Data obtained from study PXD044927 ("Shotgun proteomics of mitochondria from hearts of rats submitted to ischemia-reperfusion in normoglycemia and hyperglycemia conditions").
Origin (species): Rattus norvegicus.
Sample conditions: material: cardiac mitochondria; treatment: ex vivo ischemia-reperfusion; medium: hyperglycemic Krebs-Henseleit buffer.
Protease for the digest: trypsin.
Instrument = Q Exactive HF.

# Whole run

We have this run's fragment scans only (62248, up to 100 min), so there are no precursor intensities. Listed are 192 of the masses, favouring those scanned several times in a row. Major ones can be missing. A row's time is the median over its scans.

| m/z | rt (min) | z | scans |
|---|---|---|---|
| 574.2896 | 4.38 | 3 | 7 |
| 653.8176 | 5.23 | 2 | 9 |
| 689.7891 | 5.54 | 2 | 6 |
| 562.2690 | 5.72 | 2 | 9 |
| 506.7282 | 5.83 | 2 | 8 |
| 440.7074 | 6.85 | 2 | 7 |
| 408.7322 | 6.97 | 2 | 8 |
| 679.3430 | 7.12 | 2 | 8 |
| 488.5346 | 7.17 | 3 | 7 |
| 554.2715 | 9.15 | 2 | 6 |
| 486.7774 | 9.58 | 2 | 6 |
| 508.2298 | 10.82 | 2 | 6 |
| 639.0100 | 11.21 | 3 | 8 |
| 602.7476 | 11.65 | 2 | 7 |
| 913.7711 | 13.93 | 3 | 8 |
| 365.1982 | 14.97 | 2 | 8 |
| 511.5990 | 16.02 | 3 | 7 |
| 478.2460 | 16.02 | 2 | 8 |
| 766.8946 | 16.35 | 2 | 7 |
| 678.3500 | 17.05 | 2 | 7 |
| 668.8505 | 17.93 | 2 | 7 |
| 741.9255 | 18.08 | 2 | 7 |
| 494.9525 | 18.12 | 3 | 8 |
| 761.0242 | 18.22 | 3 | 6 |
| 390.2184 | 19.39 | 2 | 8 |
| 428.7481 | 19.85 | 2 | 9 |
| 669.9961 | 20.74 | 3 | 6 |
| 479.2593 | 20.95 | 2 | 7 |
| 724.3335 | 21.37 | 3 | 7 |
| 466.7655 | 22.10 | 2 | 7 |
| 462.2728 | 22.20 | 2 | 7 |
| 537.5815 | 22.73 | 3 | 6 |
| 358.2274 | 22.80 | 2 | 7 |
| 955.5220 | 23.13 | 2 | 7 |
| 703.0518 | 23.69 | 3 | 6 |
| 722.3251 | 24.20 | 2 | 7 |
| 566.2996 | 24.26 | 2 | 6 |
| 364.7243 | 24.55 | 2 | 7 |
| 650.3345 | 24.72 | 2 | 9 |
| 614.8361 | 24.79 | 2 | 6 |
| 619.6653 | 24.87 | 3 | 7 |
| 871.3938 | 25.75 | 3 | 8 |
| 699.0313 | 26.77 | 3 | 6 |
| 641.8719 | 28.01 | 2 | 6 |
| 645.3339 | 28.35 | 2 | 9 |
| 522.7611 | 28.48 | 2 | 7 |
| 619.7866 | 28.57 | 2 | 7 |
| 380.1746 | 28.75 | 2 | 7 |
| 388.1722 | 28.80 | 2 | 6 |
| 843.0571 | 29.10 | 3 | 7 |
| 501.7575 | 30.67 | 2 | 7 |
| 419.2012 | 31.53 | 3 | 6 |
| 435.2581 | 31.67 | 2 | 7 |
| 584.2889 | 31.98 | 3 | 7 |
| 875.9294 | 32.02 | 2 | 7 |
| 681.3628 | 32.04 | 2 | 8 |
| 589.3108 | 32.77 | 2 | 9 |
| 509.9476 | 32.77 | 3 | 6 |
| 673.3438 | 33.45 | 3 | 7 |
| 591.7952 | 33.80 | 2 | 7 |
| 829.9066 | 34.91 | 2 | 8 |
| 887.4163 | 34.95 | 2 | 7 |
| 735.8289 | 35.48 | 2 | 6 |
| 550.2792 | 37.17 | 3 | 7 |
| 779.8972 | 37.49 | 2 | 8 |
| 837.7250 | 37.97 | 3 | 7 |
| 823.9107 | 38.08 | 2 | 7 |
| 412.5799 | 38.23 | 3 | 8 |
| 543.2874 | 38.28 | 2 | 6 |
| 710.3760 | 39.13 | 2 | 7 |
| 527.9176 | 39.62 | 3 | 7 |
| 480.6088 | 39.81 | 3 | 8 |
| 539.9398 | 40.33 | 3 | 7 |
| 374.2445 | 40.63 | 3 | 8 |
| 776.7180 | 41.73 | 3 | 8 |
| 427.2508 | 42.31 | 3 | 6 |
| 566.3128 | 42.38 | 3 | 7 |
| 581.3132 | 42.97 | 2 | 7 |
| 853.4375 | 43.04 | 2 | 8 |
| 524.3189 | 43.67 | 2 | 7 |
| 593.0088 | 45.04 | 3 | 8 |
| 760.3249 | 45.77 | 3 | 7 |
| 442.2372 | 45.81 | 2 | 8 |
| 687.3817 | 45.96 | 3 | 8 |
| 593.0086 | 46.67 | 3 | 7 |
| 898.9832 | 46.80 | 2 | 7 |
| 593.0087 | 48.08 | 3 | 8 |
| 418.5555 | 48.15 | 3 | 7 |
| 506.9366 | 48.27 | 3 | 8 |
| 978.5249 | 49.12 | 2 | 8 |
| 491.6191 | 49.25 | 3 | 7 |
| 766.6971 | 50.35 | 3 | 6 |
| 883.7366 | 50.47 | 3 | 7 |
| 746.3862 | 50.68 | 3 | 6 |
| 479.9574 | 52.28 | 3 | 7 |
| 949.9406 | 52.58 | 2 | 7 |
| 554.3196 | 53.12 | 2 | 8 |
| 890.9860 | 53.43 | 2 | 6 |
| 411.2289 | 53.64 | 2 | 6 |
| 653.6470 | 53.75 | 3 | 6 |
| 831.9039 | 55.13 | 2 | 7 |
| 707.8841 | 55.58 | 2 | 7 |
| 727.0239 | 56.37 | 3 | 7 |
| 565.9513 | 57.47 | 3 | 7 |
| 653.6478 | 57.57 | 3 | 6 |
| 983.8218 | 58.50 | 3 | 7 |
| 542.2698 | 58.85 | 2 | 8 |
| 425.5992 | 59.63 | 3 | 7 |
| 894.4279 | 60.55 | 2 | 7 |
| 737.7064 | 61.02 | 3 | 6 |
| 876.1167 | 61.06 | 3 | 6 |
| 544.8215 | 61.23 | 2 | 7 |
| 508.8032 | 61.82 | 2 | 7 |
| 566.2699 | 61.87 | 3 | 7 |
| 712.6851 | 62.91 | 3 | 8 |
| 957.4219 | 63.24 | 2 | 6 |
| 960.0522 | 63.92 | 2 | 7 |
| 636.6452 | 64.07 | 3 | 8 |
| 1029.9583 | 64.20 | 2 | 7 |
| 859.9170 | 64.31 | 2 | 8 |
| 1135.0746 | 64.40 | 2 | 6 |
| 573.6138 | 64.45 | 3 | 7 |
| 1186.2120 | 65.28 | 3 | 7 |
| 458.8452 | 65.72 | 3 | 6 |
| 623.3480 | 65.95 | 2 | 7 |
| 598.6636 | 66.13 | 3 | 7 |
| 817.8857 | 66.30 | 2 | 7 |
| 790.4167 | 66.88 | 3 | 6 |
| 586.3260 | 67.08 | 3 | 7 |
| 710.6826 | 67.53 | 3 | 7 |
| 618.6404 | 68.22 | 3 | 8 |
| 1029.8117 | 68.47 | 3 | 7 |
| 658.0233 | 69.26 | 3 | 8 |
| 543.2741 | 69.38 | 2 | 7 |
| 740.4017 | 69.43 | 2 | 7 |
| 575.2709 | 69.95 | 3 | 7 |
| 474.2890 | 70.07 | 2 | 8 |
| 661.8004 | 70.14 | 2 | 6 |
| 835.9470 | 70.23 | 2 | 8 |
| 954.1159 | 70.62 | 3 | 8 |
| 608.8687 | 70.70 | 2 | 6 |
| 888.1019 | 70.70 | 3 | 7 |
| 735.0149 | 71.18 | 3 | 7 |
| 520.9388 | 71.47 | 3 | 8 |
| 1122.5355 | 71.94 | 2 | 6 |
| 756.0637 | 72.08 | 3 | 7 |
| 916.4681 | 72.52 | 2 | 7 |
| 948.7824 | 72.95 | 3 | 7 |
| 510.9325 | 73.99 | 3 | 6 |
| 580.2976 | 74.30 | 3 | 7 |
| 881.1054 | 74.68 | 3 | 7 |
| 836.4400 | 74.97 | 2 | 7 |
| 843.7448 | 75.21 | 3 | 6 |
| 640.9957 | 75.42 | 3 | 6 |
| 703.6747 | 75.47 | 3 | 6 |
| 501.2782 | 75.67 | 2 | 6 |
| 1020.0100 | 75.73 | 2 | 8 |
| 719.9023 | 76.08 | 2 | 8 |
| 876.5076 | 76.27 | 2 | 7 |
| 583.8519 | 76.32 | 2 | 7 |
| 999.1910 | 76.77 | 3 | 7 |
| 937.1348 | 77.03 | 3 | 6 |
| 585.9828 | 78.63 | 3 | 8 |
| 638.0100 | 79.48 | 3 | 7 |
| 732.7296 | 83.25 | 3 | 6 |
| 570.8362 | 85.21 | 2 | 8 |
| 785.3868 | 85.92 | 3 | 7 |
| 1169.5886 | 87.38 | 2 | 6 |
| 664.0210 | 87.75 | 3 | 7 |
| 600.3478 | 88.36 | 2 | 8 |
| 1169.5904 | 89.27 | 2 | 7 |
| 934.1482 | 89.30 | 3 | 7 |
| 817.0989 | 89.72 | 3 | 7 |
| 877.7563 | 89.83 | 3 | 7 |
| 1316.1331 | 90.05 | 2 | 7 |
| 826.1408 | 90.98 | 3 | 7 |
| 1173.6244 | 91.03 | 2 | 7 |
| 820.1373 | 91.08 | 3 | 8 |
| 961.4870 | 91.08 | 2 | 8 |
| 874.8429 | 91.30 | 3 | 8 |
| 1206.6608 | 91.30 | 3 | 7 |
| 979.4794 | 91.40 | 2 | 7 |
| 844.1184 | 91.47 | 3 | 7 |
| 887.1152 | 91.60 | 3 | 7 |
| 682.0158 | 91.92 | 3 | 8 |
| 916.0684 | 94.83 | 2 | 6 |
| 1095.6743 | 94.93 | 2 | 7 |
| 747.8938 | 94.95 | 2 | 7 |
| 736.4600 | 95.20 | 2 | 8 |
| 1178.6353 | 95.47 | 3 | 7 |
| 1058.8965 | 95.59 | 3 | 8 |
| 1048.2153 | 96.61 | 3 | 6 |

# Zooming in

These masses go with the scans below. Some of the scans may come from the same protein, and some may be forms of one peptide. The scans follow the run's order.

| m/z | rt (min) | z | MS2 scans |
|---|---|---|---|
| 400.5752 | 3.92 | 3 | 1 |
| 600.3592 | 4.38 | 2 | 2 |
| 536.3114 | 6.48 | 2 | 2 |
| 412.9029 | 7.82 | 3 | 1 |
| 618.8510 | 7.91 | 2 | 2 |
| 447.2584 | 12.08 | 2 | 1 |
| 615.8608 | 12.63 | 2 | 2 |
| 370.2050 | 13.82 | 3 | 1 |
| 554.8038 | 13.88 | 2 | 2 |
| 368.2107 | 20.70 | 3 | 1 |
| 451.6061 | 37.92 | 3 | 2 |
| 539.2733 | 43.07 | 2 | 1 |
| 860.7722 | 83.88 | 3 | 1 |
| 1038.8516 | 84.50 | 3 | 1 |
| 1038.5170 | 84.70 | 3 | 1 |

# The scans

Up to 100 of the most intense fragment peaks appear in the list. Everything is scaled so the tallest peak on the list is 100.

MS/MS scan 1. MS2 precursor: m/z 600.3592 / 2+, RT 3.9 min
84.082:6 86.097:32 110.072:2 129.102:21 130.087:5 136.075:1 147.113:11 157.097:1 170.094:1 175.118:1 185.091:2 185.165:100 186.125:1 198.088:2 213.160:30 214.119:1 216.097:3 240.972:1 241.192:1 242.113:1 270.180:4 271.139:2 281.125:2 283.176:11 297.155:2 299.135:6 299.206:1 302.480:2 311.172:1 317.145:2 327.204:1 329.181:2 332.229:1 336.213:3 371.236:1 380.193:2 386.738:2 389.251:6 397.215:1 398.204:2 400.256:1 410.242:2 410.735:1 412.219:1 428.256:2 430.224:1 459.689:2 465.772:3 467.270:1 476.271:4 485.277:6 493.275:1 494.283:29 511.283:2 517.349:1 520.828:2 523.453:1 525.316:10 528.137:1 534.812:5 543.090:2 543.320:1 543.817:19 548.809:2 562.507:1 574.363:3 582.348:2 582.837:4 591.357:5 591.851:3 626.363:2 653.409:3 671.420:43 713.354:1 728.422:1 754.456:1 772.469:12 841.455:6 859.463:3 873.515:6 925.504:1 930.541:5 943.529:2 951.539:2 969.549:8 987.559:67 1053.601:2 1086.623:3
Explained peaks: y1 +K 147.11; y3 +GK 332.23; y4 +G 389.25; y5 +K 517.35; y6 +G 574.36; y7 +P 671.42; y7++ 336.21; y8 +T 772.47; y8++ 386.74; y9 +T 873.52; y10 +G 930.54; y10++ 465.77; y11 +G 987.56; y11++ 494.28; y12 +V 1086.62; y12++ 543.82; b2 +LV 213.16; b3 +G 270.18; b4 +G 327.20; b5 +T 428.26; b11 925.50; b12 +K 1053.60; y1-H2O 129.10; y1-NH3 130.09; y8-H2O 754.46; y11-H2O 969.55; y11-H2O++ 485.28; y12-H2O++ 534.81; b5-H2O 410.24; b6-H2O 511.28; a2 185.17; a4 299.21; a5 400.26; prec-H2O++ 591.36; prec-NH3++ 591.85; internal-VG 157.10; internal-GK 186.13; internal-GGT-H2O 198.09; internal-VGG 214.12; internal-GGT 216.10; internal-PGK 283.18; internal-GGTT 317.15; internal-PGKGGK 525.32; imm. K-NH3 84.08; imm. L/I 86.10
Interpretation: LVGGTTPGKGGKK [firm]

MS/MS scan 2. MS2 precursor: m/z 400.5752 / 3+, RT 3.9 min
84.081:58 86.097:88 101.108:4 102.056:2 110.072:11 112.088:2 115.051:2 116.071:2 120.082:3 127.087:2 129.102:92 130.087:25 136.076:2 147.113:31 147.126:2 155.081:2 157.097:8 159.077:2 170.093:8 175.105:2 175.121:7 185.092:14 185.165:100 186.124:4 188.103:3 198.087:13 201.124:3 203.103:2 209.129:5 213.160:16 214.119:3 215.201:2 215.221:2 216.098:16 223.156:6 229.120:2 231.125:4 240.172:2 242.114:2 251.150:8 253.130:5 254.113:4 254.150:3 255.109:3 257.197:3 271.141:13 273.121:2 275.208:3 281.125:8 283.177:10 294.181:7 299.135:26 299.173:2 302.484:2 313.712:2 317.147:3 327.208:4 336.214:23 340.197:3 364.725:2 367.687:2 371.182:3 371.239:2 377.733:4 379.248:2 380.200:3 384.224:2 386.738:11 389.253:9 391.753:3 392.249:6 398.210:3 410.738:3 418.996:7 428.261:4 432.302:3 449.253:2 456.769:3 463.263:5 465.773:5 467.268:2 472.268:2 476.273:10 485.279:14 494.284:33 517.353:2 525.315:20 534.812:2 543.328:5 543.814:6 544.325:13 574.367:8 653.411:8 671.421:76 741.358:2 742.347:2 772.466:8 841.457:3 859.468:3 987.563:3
Same neutral mass as scan 1, in a different charge state and at about the same time. Shared peaks include that scan's y7, y7++, y8, y8++, y10++, y11, y11++ and y12++.
Explained peaks: y1 +K 147.11; y2 +K 275.21; y4 +GG 389.25; y6 +GK 574.37; y7 +P 671.42; y7++ 336.21; y8 +T 772.47; y8++ 386.74; y10++ +GT 465.77; y11 +G 987.56; y11++ 494.28; y12++ +V 543.81; b2 +LV 213.16; b11++ 463.26; y1-H2O 129.10; y1-NH3 130.09; y2-H2O 257.20; y4-H2O 371.24; y8-H2O++ 377.73; y9-H2O++ 428.26; y10-H2O++ 456.77; y11-H2O++ 485.28; y12-H2O++ 534.81; a2 185.17; internal-GG 115.05; internal-PG-CO 127.09; internal-PG 155.08; internal-VG 157.10; internal-GT 159.08; internal-TT-H2O 185.09; internal-GK 186.12; internal-GGT-H2O 198.09; internal-TT 203.10; internal-VGG 214.12; internal-GGT 216.10; internal-PGK 283.18; internal-GGTT 317.15; internal-PGKG 340.20; internal-TPGK 384.22; internal-PGKGGK 525.32; imm. K-NH3 84.08; imm. L/I 86.10; imm. K 101.11
Interpretation: LVGGTTPGKGGKK [firm]

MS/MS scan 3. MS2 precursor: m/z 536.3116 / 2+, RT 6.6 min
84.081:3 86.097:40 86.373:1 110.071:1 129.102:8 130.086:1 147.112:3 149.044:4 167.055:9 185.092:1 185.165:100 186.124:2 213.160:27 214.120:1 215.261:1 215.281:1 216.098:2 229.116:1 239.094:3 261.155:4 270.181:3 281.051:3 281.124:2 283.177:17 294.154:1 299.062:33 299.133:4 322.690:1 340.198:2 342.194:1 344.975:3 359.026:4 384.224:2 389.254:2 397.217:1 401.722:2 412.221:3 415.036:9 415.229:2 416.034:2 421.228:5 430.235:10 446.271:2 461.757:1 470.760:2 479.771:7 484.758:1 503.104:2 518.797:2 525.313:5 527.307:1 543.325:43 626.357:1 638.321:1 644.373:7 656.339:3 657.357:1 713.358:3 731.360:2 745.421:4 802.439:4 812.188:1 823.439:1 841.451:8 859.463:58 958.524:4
Relative to scan 2, this peptide measures about 128.10 Da lighter. Recurring here: scan 2's b2 and y1. Shifted by that mass, divided by the ion's charge: scan 2's y4 to 261.16 (y3 here), y6 to 446.27 (y5 here), y7 to 543.33 (y6 here), y8 to 644.37 (y7 here), y8++ to 322.69 (y7++ here).
Explained peaks: y1 +K 147.11; y3 +GG 261.16; y4 +K 389.25; y5 +G 446.27; y6 +P 543.33; y7 +T 644.37; y7++ 322.69; y8 +T 745.42; y9 +G 802.44; y9++ 401.72; y10 +G 859.46; y10++ 430.24; y11 +V 958.52; y11++ 479.77; b2 +LV 213.16; b3 +G 270.18; b7 626.36; y1-H2O 129.10; y1-NH3 130.09; y2-H2O 186.12; y10-H2O 841.45; y10-H2O++ 421.23; y11-H2O++ 470.76; a2 185.17; prec-H2O++ 527.31; internal-VGG 214.12; internal-GGT 216.10; internal-PGK 283.18; internal-PGKG 340.20; internal-TPGK 384.22; internal-PGKGG 397.22; imm. K-NH3 84.08; imm. L/I 86.10
Interpretation: LVGGTTPGKGGK [firm]

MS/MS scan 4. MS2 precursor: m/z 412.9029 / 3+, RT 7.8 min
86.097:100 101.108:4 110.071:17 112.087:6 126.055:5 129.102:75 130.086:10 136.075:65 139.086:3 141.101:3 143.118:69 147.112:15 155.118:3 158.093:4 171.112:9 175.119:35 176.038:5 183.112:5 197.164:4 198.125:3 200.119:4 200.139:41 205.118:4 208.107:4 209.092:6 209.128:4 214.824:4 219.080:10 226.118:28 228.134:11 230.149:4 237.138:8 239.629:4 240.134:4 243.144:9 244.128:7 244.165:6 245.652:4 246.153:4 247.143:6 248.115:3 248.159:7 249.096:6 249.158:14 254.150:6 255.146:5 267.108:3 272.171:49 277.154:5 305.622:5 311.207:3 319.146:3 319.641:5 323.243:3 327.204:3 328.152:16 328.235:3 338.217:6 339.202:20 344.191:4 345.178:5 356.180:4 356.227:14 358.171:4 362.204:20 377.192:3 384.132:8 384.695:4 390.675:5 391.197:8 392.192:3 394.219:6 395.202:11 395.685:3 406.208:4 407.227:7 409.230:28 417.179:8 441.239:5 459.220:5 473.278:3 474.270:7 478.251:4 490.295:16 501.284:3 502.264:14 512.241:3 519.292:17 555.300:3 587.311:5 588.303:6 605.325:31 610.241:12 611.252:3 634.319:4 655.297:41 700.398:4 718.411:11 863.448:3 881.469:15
Explained peaks: y1 +K 147.11; y2 +T 248.16; y3 +N 362.20; y4 +K 490.30; y4++ 245.65; y5 +D 605.33; y6 +I 718.41; y7 +Y 881.47; y7++ 441.24; b2 +KN 243.14; b3 +I 356.23; b4 +Y 519.29; y1-H2O 129.10; y1-NH3 130.09; y2-H2O 230.15; y3-H2O 344.19; y3-NH3 345.18; y4-NH3++ 237.14; y5-H2O 587.31; y5-NH3 588.30; y6-H2O 700.40; y7-H2O 863.45; b2-NH3 226.12; b3-H2O 338.22; b3-NH3 339.20; b4-H2O 501.28; b4-NH3 502.26; a1 101.11; a3 328.24; prec-NH3+++ 407.23; internal-NI-CO 200.14; internal-NI 228.13; internal-DK 244.13; internal-IY-CO 249.16; internal-IY 277.15; internal-DKN 358.17; internal-NIY 391.20; internal-DKNT 459.22; imm. L/I 86.10; imm. Y 136.08
Interpretation: KNIYIDKNTK [firm]

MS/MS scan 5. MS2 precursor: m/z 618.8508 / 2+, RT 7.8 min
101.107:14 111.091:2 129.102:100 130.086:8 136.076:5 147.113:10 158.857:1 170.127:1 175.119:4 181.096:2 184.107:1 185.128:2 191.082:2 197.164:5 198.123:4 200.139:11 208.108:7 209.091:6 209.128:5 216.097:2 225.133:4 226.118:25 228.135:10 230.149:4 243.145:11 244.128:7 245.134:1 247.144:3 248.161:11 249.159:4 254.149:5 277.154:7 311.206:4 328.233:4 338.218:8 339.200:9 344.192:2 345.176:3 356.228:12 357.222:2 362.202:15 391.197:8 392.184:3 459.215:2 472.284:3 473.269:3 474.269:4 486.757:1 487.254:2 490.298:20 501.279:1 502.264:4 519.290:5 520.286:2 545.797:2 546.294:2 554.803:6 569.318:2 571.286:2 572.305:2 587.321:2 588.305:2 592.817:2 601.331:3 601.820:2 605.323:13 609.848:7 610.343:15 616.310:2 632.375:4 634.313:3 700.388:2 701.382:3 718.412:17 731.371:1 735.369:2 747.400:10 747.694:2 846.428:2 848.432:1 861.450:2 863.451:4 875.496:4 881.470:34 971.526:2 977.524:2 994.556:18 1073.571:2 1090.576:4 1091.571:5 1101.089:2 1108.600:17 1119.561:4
Same neutral mass as scan 4, in a different charge state and at about the same time. Recurring here: scan 4's b4, y1, y2, y3, y4, y5, y6 and y7.
Explained peaks: y1 +K 147.11; y2 +T 248.16; y3 +N 362.20; y4 +K 490.30; y5 +D 605.32; y6 +I 718.41; y7 +Y 881.47; y8 +I 994.56; y9 +N 1108.60; y9++ 554.80; b2 +KN 243.15; b3 +I 356.23; b4 +Y 519.29; b5 +I 632.38; b6 +D 747.40; b7 +K 875.50; b9++ +NT 545.80; y1-H2O 129.10; y1-NH3 130.09; y2-H2O 230.15; y3-H2O 344.19; y3-NH3 345.18; y4-H2O 472.28; y4-NH3 473.27; y6-NH3 701.38; y8-NH3 977.52; y9-NH3 1091.57; y9-NH3++ 546.29; b2-H2O 225.13; b2-NH3 226.12; b3-H2O 338.22; b3-NH3 339.20; b4-H2O 501.28; b4-NH3 502.26; b8-H2O 971.53; b8-NH3++ 486.76; a1 101.11; a3 328.23; prec-H2O++ 609.85; internal-NI-CO 200.14; internal-NT 216.10; internal-NI 228.14; internal-DK 244.13; internal-IY-CO 249.16; internal-IY 277.15; internal-NIY 391.20; internal-YID 392.18; internal-DKNT 459.22; imm. Y 136.08
Interpretation: KNIYIDKNTK [firm]

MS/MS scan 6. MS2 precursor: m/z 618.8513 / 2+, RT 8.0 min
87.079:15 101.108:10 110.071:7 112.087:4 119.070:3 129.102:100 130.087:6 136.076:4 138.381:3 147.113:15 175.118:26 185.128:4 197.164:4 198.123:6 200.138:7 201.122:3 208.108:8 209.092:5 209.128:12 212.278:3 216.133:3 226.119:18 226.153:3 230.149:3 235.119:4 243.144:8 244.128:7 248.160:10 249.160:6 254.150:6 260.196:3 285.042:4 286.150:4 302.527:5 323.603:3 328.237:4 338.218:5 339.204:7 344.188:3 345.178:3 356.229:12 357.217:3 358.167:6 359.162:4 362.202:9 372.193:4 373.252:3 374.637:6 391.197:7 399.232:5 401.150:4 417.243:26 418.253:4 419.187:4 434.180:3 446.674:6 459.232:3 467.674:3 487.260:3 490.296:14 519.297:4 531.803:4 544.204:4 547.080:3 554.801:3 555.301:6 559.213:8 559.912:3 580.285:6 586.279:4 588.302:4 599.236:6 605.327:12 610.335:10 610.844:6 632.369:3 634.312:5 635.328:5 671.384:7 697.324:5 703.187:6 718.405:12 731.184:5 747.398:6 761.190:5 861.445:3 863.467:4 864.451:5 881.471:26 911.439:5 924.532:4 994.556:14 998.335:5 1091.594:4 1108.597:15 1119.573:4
Same precursor as scan 5 and at about the same time. The peaks in common include scan 5's y3, y4, y5, y6, y7, y8, y9 and y9++.
Explained peaks: y1 +K 147.11; y2 +T 248.16; y3 +N 362.20; y4 +K 490.30; y5 +D 605.33; y6 +I 718.41; y7 +Y 881.47; y8 +I 994.56; y9 +N 1108.60; y9++ 554.80; b2 +KN 243.14; b3 +I 356.23; b4 +Y 519.30; b5 +I 632.37; b6 +D 747.40; y1-H2O 129.10; y1-NH3 130.09; y2-H2O 230.15; y3-H2O 344.19; y3-NH3 345.18; y5-NH3 588.30; y7-H2O 863.47; y7-NH3 864.45; b2-NH3 226.12; b3-H2O 338.22; b3-NH3 339.20; a1 101.11; a3 328.24; prec-NH3++ 610.34; internal-NIY 391.20; imm. Y 136.08
Interpretation: KNIYIDKNTK [firm]

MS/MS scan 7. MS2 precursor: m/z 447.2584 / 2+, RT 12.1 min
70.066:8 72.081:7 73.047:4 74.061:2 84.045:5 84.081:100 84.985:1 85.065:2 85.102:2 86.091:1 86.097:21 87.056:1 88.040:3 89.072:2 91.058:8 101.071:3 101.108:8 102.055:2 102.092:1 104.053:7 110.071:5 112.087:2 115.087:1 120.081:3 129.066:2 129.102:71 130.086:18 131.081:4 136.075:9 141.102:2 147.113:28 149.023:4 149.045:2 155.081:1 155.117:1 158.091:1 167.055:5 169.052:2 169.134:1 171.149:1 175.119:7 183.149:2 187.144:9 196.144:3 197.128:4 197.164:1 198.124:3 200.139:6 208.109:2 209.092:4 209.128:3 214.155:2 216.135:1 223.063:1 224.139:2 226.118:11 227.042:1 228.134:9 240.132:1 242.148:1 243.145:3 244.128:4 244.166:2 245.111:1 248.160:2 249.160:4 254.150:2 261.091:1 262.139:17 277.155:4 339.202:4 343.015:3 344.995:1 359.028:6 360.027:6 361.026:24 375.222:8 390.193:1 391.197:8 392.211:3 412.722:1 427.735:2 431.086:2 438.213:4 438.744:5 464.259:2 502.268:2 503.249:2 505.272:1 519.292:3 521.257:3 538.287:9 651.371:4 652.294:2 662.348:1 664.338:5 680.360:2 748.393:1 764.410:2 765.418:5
Compared with scan 4, this peptide measures about 343.18 Da lighter. The peaks in common include that scan's b2, b4 and y1. Moved by the same mass: scan 4's y5 to 262.14 (y2 here), y6 to 375.22 (y3 here), y7 to 538.29 (y4 here).
Explained peaks: y1 +K 147.11; y2 +D 262.14; y3 +I 375.22; y4 +Y 538.29; y5 +I 651.37; y6 +N 765.42; b2 +KN 243.15; b4 +IY 519.29; y1-H2O 129.10; y1-NH3 130.09; y2-H2O 244.13; y2-NH3 245.11; y4-NH3 521.26; y6-NH3 748.39; b2-NH3 226.12; b3-NH3 339.20; b4-NH3 502.27; a1 101.11; prec-NH3++ 438.74; internal-NIY 391.20; imm. K-NH3 84.08; imm. L/I 86.10; imm. N 87.06; imm. D 88.04; imm. Y 136.08
Interpretation: KNIYIDK [firm]

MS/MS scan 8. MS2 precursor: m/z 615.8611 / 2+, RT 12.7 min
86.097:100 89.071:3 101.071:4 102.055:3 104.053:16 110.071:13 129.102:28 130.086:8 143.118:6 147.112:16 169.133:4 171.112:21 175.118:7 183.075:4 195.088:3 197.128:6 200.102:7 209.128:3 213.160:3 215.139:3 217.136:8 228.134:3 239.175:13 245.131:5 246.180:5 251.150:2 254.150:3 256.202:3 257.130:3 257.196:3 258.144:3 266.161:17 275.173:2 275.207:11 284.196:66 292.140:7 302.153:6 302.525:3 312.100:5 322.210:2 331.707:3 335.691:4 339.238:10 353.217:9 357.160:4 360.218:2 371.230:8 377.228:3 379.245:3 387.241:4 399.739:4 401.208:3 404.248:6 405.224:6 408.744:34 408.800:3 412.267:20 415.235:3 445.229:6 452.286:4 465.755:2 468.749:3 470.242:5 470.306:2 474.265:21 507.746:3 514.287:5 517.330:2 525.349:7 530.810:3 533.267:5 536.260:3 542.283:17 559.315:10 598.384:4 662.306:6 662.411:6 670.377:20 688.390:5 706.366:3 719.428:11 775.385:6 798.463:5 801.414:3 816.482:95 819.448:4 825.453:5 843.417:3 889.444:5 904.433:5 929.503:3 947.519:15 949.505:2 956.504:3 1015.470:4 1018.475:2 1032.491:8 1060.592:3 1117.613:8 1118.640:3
Explained peaks: y1 +K 147.11; y2 +K 275.21; y3 +H 412.27; y4 +I 525.35; y5 +H 662.41; y5++ 331.71; y6 +G 719.43; y6++ 360.22; y7 +P 816.48; y7++ 408.74; y8 +M 947.52; y8++ 474.27; y9 +I 1060.59; y9++ 530.81; y10 +G 1117.61; y10++ 559.32; b2 +IG 171.11; b3 +I 284.20; b4 +M 415.24; b7 +PGH 706.37; b8 +I 819.45; b9 +H 956.50; y1-H2O 129.10; y1-NH3 130.09; y2-H2O 257.20; y8-NH3++ 465.76; a2 143.12; a3 256.20; a4 387.24; internal-GH 195.09; internal-IM-CO 217.14; internal-IM 245.13; internal-HI 251.15; internal-HK 266.16; internal-PGH 292.14; internal-GIM 302.15; internal-IHK 379.25; internal-PGHI 405.22; internal-GHIH 445.23; internal-PGHIH 542.28; internal-PGHIHK 670.38; imm. L/I 86.10; imm. M 104.05; imm. H 110.07
Interpretation: IGIMPGHIHKK [firm]

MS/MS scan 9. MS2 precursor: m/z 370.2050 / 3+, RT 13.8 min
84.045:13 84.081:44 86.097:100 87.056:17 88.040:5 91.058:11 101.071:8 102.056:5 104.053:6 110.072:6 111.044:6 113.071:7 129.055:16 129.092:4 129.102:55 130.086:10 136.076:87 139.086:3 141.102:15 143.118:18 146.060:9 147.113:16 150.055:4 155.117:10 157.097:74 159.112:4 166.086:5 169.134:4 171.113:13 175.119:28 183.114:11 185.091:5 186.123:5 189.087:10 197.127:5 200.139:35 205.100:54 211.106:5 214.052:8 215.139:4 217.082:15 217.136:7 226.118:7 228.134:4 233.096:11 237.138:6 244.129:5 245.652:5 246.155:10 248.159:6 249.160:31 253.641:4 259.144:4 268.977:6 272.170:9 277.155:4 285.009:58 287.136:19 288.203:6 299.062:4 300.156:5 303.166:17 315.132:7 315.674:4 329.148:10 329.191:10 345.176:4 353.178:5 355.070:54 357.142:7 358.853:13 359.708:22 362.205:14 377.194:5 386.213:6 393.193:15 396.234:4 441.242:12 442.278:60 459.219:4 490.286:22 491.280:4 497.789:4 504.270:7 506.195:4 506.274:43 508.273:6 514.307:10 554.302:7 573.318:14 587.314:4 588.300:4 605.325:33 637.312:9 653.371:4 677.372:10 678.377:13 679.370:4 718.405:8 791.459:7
Against scan 4, the neutral mass is about 128.09 Da lighter. Shared peaks include that scan's y1, y2, y3, y4++, y5, y6 and y7++. Shifted by that mass: scan 4's b3 to 228.13 (b2 here).
Explained peaks: y1 +K 147.11; y2 +T 248.16; y3 +N 362.21; y4++ +K 245.65; y5 +D 605.33; y5++ 303.17; y6 +I 718.41; y6++ 359.71; y7++ +Y 441.24; y8++ +I 497.79; b2 +NI 228.13; y1-H2O 129.10; y1-NH3 130.09; y3-NH3 345.18; y4-NH3++ 237.14; y5-H2O 587.31; y5-NH3 588.30; b2-NH3 211.11; a1 87.06; a2 200.14; internal-DKNT 459.22; imm. K-NH3 84.08; imm. L/I 86.10; imm. D 88.04; imm. Y 136.08
Interpretation: NIYIDKNTK [firm]

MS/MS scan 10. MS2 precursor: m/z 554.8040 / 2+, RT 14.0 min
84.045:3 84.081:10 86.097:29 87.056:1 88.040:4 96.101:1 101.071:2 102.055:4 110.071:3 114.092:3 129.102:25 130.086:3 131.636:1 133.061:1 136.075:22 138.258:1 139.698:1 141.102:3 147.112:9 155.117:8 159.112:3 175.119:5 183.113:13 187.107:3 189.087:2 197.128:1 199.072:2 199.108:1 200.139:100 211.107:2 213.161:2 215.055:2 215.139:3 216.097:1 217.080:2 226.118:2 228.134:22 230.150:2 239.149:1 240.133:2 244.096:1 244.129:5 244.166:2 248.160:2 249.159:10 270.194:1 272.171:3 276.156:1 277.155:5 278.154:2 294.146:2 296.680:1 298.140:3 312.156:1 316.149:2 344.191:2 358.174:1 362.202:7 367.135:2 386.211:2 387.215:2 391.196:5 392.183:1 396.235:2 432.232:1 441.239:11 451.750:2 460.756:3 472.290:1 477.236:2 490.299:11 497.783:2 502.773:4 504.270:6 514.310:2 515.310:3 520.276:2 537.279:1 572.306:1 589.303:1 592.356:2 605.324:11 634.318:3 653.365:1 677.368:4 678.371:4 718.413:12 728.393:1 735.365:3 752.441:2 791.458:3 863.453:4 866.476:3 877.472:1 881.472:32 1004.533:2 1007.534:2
Same neutral mass as scan 9, in a different charge state and at about the same time. Shared peaks include scan 9's b2, y1, y2, y3, y5, y6, y7++ and y8++.
Explained peaks: y1 +K 147.11; y2 +T 248.16; y3 +N 362.20; y4 +K 490.30; y5 +D 605.32; y6 +I 718.41; y7 +Y 881.47; y7++ 441.24; y8++ +I 497.78; b2 +NI 228.13; b3 +Y 391.20; y1-H2O 129.10; y1-NH3 130.09; y2-H2O 230.15; y3-H2O 344.19; y4-H2O 472.29; y7-H2O 863.45; y7-H2O++ 432.23; b2-NH3 211.11; a1 87.06; a2 200.14; internal-NT 216.10; internal-DK 244.13; internal-IY-CO 249.16; internal-IY 277.16; internal-DKN 358.17; internal-YID 392.18; internal-YIDK 520.28; imm. K-NH3 84.08; imm. L/I 86.10; imm. D 88.04; imm. Y 136.08
Interpretation: NIYIDKNTK [firm]
Apparently also in the isolation window: VSELYKNPR/2 at m/z 553.30, with y1 175.12; b2 187.11; y2 272.17; b3 316.15; y3 386.21; y4 514.31; y5 677.37

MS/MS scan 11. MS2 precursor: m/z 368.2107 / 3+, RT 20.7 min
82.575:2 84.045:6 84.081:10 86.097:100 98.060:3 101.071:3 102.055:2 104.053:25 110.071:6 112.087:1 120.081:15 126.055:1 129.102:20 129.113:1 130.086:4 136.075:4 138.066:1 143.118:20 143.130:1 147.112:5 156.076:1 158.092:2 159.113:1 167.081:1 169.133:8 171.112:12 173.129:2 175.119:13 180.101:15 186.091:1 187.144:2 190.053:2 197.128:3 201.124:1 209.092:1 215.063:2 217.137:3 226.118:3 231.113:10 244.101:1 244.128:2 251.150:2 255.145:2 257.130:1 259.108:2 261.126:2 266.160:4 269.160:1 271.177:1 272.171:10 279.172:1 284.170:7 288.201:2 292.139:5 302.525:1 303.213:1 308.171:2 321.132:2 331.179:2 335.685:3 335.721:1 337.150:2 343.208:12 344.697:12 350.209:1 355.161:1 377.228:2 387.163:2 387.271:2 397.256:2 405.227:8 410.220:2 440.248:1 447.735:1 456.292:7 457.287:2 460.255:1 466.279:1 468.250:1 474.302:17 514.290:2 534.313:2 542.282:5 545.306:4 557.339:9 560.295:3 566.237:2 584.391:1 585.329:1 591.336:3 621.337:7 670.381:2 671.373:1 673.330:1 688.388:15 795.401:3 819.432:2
Compared with scan 8, the neutral mass is about 128.10 Da lighter. The peaks in common include that scan's b2 and y1. Shifted by that mass: that scan's y3 to 284.17 (y2 here), y4 to 397.26 (y3 here), y5 to 534.31 (y4 here), y6 to 591.34 (y5 here), y7 to 688.39 (y6 here).
Explained peaks: y1 +K 147.11; y2 +H 284.17; y3 +I 397.26; y4 +H 534.31; y5 +G 591.34; y6 +P 688.39; y6++ 344.70; y7 +M 819.43; y7++ 410.22; b2 +IG 171.11; y1-H2O 129.10; y1-NH3 130.09; y2-H2O 266.16; a2 143.12; internal-HI 251.15; internal-PGH 292.14; internal-GHI 308.17; internal-PGHI 405.23; internal-PGHIH 542.28; imm. K-NH3 84.08; imm. L/I 86.10; imm. M 104.05; imm. H 110.07
Interpretation: IGIMPGHIHK [firm]

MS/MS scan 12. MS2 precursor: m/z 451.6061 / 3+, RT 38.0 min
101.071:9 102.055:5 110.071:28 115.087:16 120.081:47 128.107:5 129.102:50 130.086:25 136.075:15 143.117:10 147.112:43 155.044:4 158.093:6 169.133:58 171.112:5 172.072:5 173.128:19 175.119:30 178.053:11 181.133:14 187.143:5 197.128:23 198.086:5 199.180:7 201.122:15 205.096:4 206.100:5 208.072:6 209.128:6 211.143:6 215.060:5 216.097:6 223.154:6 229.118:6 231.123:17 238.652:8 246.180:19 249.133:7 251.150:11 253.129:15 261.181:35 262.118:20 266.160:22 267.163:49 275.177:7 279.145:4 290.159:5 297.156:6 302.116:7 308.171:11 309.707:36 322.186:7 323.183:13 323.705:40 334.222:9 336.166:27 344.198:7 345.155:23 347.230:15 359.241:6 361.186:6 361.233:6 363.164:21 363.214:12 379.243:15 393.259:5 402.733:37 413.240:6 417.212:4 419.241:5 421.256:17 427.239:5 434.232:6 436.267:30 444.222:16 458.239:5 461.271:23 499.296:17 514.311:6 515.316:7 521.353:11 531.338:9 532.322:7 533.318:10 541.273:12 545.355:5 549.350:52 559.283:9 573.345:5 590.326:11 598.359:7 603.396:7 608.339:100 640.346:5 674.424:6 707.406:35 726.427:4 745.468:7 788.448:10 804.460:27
Explained peaks: y1 +K 147.11; y2 +V 246.18; y3 +T 347.23; y4 +N 461.27; y5 +F 608.34; y6 +V 707.41; y7 +P 804.46; y7++ 402.73; b2 +KH 266.16; b3 +L 379.24; b4 +G 436.27; b5 +L 549.35; b5++ 275.18; b6++ +P 323.71; b7 +V 745.47; y1-H2O 129.10; y1-NH3 130.09; y5-H2O 590.33; b2-NH3 249.13; b3-H2O 361.23; b4-NH3 419.24; b5-H2O 531.34; b5-NH3 532.32; a5 521.35; internal-LG-CO 143.12; internal-PV-CO 169.13; internal-LG 171.11; internal-TV-CO 173.13; internal-PV 197.13; internal-NT-H2O 198.09; internal-TV 201.12; internal-LP 211.14; internal-NT 216.10; internal-HL-CO 223.15; internal-HL 251.15; internal-FN 262.12; internal-HLG 308.17; internal-PVF 344.20; internal-FNT-H2O 345.16; internal-VFN 361.19; internal-FNT 363.16; internal-HLGL 421.26; internal-PVFN 458.24; internal-PVFNT 559.28; imm. H 110.07; imm. F 120.08
Interpretation: KHLGLPVFNTVK [firm]

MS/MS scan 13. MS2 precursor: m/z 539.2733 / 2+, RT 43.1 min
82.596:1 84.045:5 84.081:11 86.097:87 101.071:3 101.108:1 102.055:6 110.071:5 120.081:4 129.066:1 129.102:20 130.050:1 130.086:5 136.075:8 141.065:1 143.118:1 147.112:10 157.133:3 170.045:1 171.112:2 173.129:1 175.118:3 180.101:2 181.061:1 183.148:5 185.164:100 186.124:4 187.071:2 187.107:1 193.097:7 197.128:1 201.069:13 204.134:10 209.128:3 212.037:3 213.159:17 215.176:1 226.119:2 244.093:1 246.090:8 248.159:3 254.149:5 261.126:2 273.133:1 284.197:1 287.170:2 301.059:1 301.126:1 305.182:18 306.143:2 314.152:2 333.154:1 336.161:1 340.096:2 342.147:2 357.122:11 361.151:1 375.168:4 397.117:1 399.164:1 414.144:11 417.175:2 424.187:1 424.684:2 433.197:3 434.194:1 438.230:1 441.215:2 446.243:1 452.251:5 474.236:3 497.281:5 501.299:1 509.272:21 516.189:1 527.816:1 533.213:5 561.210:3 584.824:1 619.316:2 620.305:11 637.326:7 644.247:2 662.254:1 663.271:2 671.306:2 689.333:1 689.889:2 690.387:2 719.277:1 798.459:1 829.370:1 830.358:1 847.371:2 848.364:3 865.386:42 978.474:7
Explained peaks: y1 +K 147.11; y2 +G 204.13; y3 +T 305.18; y4 +F 452.25; y5 +G 509.27; y6 +Q 637.33; y7 +C(nem) 865.39; y7++ 433.20; y8 +I 978.47; b2 +VI 213.16; b3 +C(nem) 441.22; y1-H2O 129.10; y1-NH3 130.09; y2-H2O 186.12; y2-NH3 187.11; y3-H2O 287.17; y6-H2O 619.32; y6-NH3 620.31; y7-H2O 847.37; y7-NH3 848.36; y7-H2O++ 424.19; y7-NH3++ 424.68; a2 185.16; internal-GFT 306.14; internal-IC(nem)-CO 314.15; internal-QGF 333.15; internal-IC(nem) 342.15; internal-C(nem)Q 357.12; internal-C(nem)QG 414.14; internal-C(nem)QGF 561.21; imm. Q-NH3 84.05; imm. K-NH3 84.08; imm. L/I 86.10; imm. Q 101.07; imm. K 101.11; imm. F 120.08
Interpretation: VIC(nem)QGFTGK [firm]

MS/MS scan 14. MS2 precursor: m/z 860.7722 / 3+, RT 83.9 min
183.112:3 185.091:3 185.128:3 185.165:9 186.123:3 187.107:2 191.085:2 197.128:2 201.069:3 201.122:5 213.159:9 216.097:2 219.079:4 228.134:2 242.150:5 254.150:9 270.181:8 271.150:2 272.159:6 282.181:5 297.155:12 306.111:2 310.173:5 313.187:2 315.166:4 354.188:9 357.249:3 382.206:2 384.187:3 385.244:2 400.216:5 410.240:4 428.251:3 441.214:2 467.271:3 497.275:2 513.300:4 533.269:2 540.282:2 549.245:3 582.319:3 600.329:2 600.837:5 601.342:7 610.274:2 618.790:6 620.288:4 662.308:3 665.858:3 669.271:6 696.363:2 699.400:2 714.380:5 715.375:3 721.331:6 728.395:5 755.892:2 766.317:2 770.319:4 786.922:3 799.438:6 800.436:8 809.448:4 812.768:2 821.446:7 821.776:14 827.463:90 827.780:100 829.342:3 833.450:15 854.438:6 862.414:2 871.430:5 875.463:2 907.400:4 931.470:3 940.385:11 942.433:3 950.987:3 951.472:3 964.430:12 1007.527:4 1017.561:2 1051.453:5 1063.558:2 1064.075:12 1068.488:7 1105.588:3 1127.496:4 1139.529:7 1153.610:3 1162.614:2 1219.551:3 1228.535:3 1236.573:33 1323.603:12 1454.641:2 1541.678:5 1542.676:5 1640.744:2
Explained peaks: y2 +YK 310.17; y3 +M 441.21; y4 +C(nem) 669.27; y5 +T 770.32; y8 +QLG 1068.49; y9 +A 1139.53; y10 +P 1236.57; y10++ 618.79; y11 +S 1323.60; y11++ 662.31; y12 +M 1454.64; y13 +S 1541.68; y14 +V 1640.74; b2 +IS 201.12; b3 +A 272.16; b4 +L 385.24; b5 +Q 513.30; b6 +S 600.33; b8 +AG 728.40; b9 +V 827.46; y8-NH3 1051.45; y10-NH3 1219.55; y10-NH3++ 610.27; b2-H2O 183.11; b3-H2O 254.15; b6-H2O 582.32; b9-H2O 809.45; a4 357.25; internal-SAG 216.10; internal-AGV 228.13; internal-GVI 270.18; internal-PAQ 297.16; internal-SMS 306.11; internal-ALQ 313.19; internal-SAGV 315.17; internal-SPAQ 384.19; internal-SALQ 400.22; internal-PAQL 410.24; y13 isotope 1542.68
Interpretation: ISALQSAGVIVSMSPAQLGTC(nem)MYK [good]

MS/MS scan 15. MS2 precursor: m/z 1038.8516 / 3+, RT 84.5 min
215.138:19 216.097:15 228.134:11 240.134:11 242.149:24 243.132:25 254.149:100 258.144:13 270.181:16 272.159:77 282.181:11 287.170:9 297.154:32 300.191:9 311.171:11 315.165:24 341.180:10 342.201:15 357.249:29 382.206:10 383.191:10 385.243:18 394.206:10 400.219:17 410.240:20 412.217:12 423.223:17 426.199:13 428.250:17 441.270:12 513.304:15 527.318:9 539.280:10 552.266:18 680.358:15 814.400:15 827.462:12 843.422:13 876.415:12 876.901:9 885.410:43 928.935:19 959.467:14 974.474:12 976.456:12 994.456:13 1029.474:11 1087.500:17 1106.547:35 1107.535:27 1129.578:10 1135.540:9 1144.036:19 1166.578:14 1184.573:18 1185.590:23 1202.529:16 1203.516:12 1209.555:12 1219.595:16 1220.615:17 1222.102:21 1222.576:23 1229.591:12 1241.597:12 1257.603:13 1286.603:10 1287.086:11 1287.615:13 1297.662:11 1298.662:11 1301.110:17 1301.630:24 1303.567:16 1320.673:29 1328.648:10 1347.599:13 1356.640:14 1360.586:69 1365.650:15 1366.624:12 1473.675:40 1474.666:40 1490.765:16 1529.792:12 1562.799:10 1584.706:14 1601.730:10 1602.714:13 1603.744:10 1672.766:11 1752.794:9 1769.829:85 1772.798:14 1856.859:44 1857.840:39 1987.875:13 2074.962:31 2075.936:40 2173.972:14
Explained peaks: y3 +FEK 423.22; y4 +E 552.27; y5 +K 680.36; y6 +Y 843.42; y7 +M 974.47; y8 +C(nem) 1202.53; y9 +T 1303.57; y10 +G 1360.59; y11 +L 1473.68; y12 +Q 1601.73; y13 +A 1672.77; y14 +P 1769.83; y14++ 885.41; y15 +S 1856.86; y15++ 928.94; y16 +M 1987.88; y16++ 994.46; y17 +S 2074.96; y18 +V 2173.97; y18++ 1087.50; y19++ +I 1144.04; y21++ +GV 1222.10; y22++ +A 1257.60; y23++ +S 1301.11; b3 +ISA 272.16; b4 +L 385.24; b5 +Q 513.30; b9 827.46; y2-H2O 258.14; y12-NH3 1584.71; y14-NH3 1752.79; y14-H2O++ 876.42; y14-NH3++ 876.90; y19-NH3++ 1135.54; y20-H2O++ 1184.57; y24-NH3++ 1356.64; b3-H2O 254.15; a4 357.25; internal-QS 216.10; internal-AGV 228.13; internal-LQ 242.15; internal-GVI 270.18; internal-IVS-H2O 282.18; internal-PAQ 297.15; internal-IVS 300.19; internal-SAGV 315.17; internal-SALQ 400.22; internal-PAQL 410.24; y11 isotope 1474.67
Interpretation: ISALQSAGVIVSMSPAQLGTC(nem)MYKEFEK picked at isotope +1 [firm]

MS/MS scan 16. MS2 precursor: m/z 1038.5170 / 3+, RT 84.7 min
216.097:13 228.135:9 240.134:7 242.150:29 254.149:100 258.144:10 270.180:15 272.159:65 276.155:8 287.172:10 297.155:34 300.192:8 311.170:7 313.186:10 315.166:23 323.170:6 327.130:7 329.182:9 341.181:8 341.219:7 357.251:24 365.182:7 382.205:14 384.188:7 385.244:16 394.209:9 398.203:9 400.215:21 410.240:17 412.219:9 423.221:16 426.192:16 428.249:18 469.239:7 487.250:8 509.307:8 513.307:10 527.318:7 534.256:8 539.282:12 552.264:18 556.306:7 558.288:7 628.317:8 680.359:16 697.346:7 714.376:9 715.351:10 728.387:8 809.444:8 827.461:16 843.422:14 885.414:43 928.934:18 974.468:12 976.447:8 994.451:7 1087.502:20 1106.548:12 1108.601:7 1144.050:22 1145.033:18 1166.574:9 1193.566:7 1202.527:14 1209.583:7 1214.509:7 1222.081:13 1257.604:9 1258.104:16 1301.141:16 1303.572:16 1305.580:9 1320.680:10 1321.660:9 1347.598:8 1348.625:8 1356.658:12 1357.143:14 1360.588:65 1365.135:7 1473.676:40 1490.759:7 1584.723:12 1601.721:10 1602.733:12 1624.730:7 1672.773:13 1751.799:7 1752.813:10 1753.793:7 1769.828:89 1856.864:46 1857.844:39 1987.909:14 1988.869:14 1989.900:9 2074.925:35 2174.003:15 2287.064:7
Relative to scan 14, this peptide measures about 533.23 Da heavier. Recurring here: scan 14's b3, b4, b5, b8 and b9. Shifted by that mass: that scan's y2 to 843.42 (y6 here), y3 to 974.47 (y7 here), y4 to 1202.53 (y8 here), y5 to 1303.57 (y9 here), y8 to 1601.72 (y12 here).
Explained peaks: y2 +EK 276.16; y3 +F 423.22; y4 +E 552.26; y5 +K 680.36; y6 +Y 843.42; y7 +M 974.47; y8 +C(nem) 1202.53; y9 +T 1303.57; y10 +G 1360.59; y11 +L 1473.68; y12 +Q 1601.72; y13 +A 1672.77; y14 +P 1769.83; y14++ 885.41; y15 +S 1856.86; y15++ 928.93; y16 +M 1987.91; y16++ 994.45; y17 +S 2074.93; y18 +V 2174.00; y18++ 1087.50; y19 +I 2287.06; y19++ 1144.05; y20++ +V 1193.57; y21++ +G 1222.08; y22++ +A 1257.60; y23++ +S 1301.14; y24++ +Q 1365.14; b3 +ISA 272.16; b4 +L 385.24; b5 +Q 513.31; b8 +SAG 728.39; b9 +V 827.46; y2-H2O 258.14; y4-H2O 534.26; y12-NH3 1584.72; y14-H2O 1751.80; y14-NH3 1752.81; y24-NH3++ 1356.66; b3-H2O 254.15; b9-H2O 809.44; a4 357.25; internal-QS 216.10; internal-AGV 228.14; internal-LQ 242.15; internal-GVI 270.18; internal-PAQ 297.16; internal-IVS 300.19; internal-LQS-H2O 311.17; internal-ALQ 313.19; internal-SAGV 315.17; internal-LQS 329.18; internal-AGVI 341.22; internal-SPAQ 384.19; internal-PAQL 410.24; y22++ isotope 1258.10; y12 isotope 1602.73
Interpretation: ISALQSAGVIVSMSPAQLGTC(nem)MYKEFEK [firm]

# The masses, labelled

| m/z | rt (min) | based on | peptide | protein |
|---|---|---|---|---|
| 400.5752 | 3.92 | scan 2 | LVGGTTPGKGGKK | Suclg1 |
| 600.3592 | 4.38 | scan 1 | LVGGTTPGKGGKK | Suclg1 |
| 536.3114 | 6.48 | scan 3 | LVGGTTPGKGGK | Suclg1 |
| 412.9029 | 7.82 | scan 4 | KNIYIDKNTK | Suclg1 |
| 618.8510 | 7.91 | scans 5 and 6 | KNIYIDKNTK | Suclg1 |
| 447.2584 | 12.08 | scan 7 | KNIYIDK | Suclg1 |
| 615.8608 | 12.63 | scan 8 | IGIMPGHIHKK | Suclg1 |
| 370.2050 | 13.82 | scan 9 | NIYIDKNTK | Suclg1 |
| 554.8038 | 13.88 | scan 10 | NIYIDKNTK | Suclg1 |
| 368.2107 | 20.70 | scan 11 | IGIMPGHIHK | Suclg1 |
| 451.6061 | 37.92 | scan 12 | KHLGLPVFNTVK | Suclg1 |
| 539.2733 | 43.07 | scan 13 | VIC(nem)QGFTGK | Suclg1 |
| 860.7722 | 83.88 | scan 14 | ISALQSAGVIVSMSPAQLGTC(nem)MYK | Suclg1 |
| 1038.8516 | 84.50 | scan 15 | ISALQSAGVIVSMSPAQLGTC(nem)MYKEFEK picked at isotope +1 | Suclg1 |
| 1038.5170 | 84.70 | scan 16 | ISALQSAGVIVSMSPAQLGTC(nem)MYKEFEK | Suclg1 |

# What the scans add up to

- Scans 1, 2, 3, 4, 5, 6, 7, 8, 9, 10, 11, 12, 13, 14, 15 and 16: 11 peptides of Succinate--CoA ligase [ADP/GDP-forming] subunit alpha, mitochondrial (Suclg1, P13086). These scans cover residues 48-66, 82-105, 183-193 and 315-342 of its 346 residues.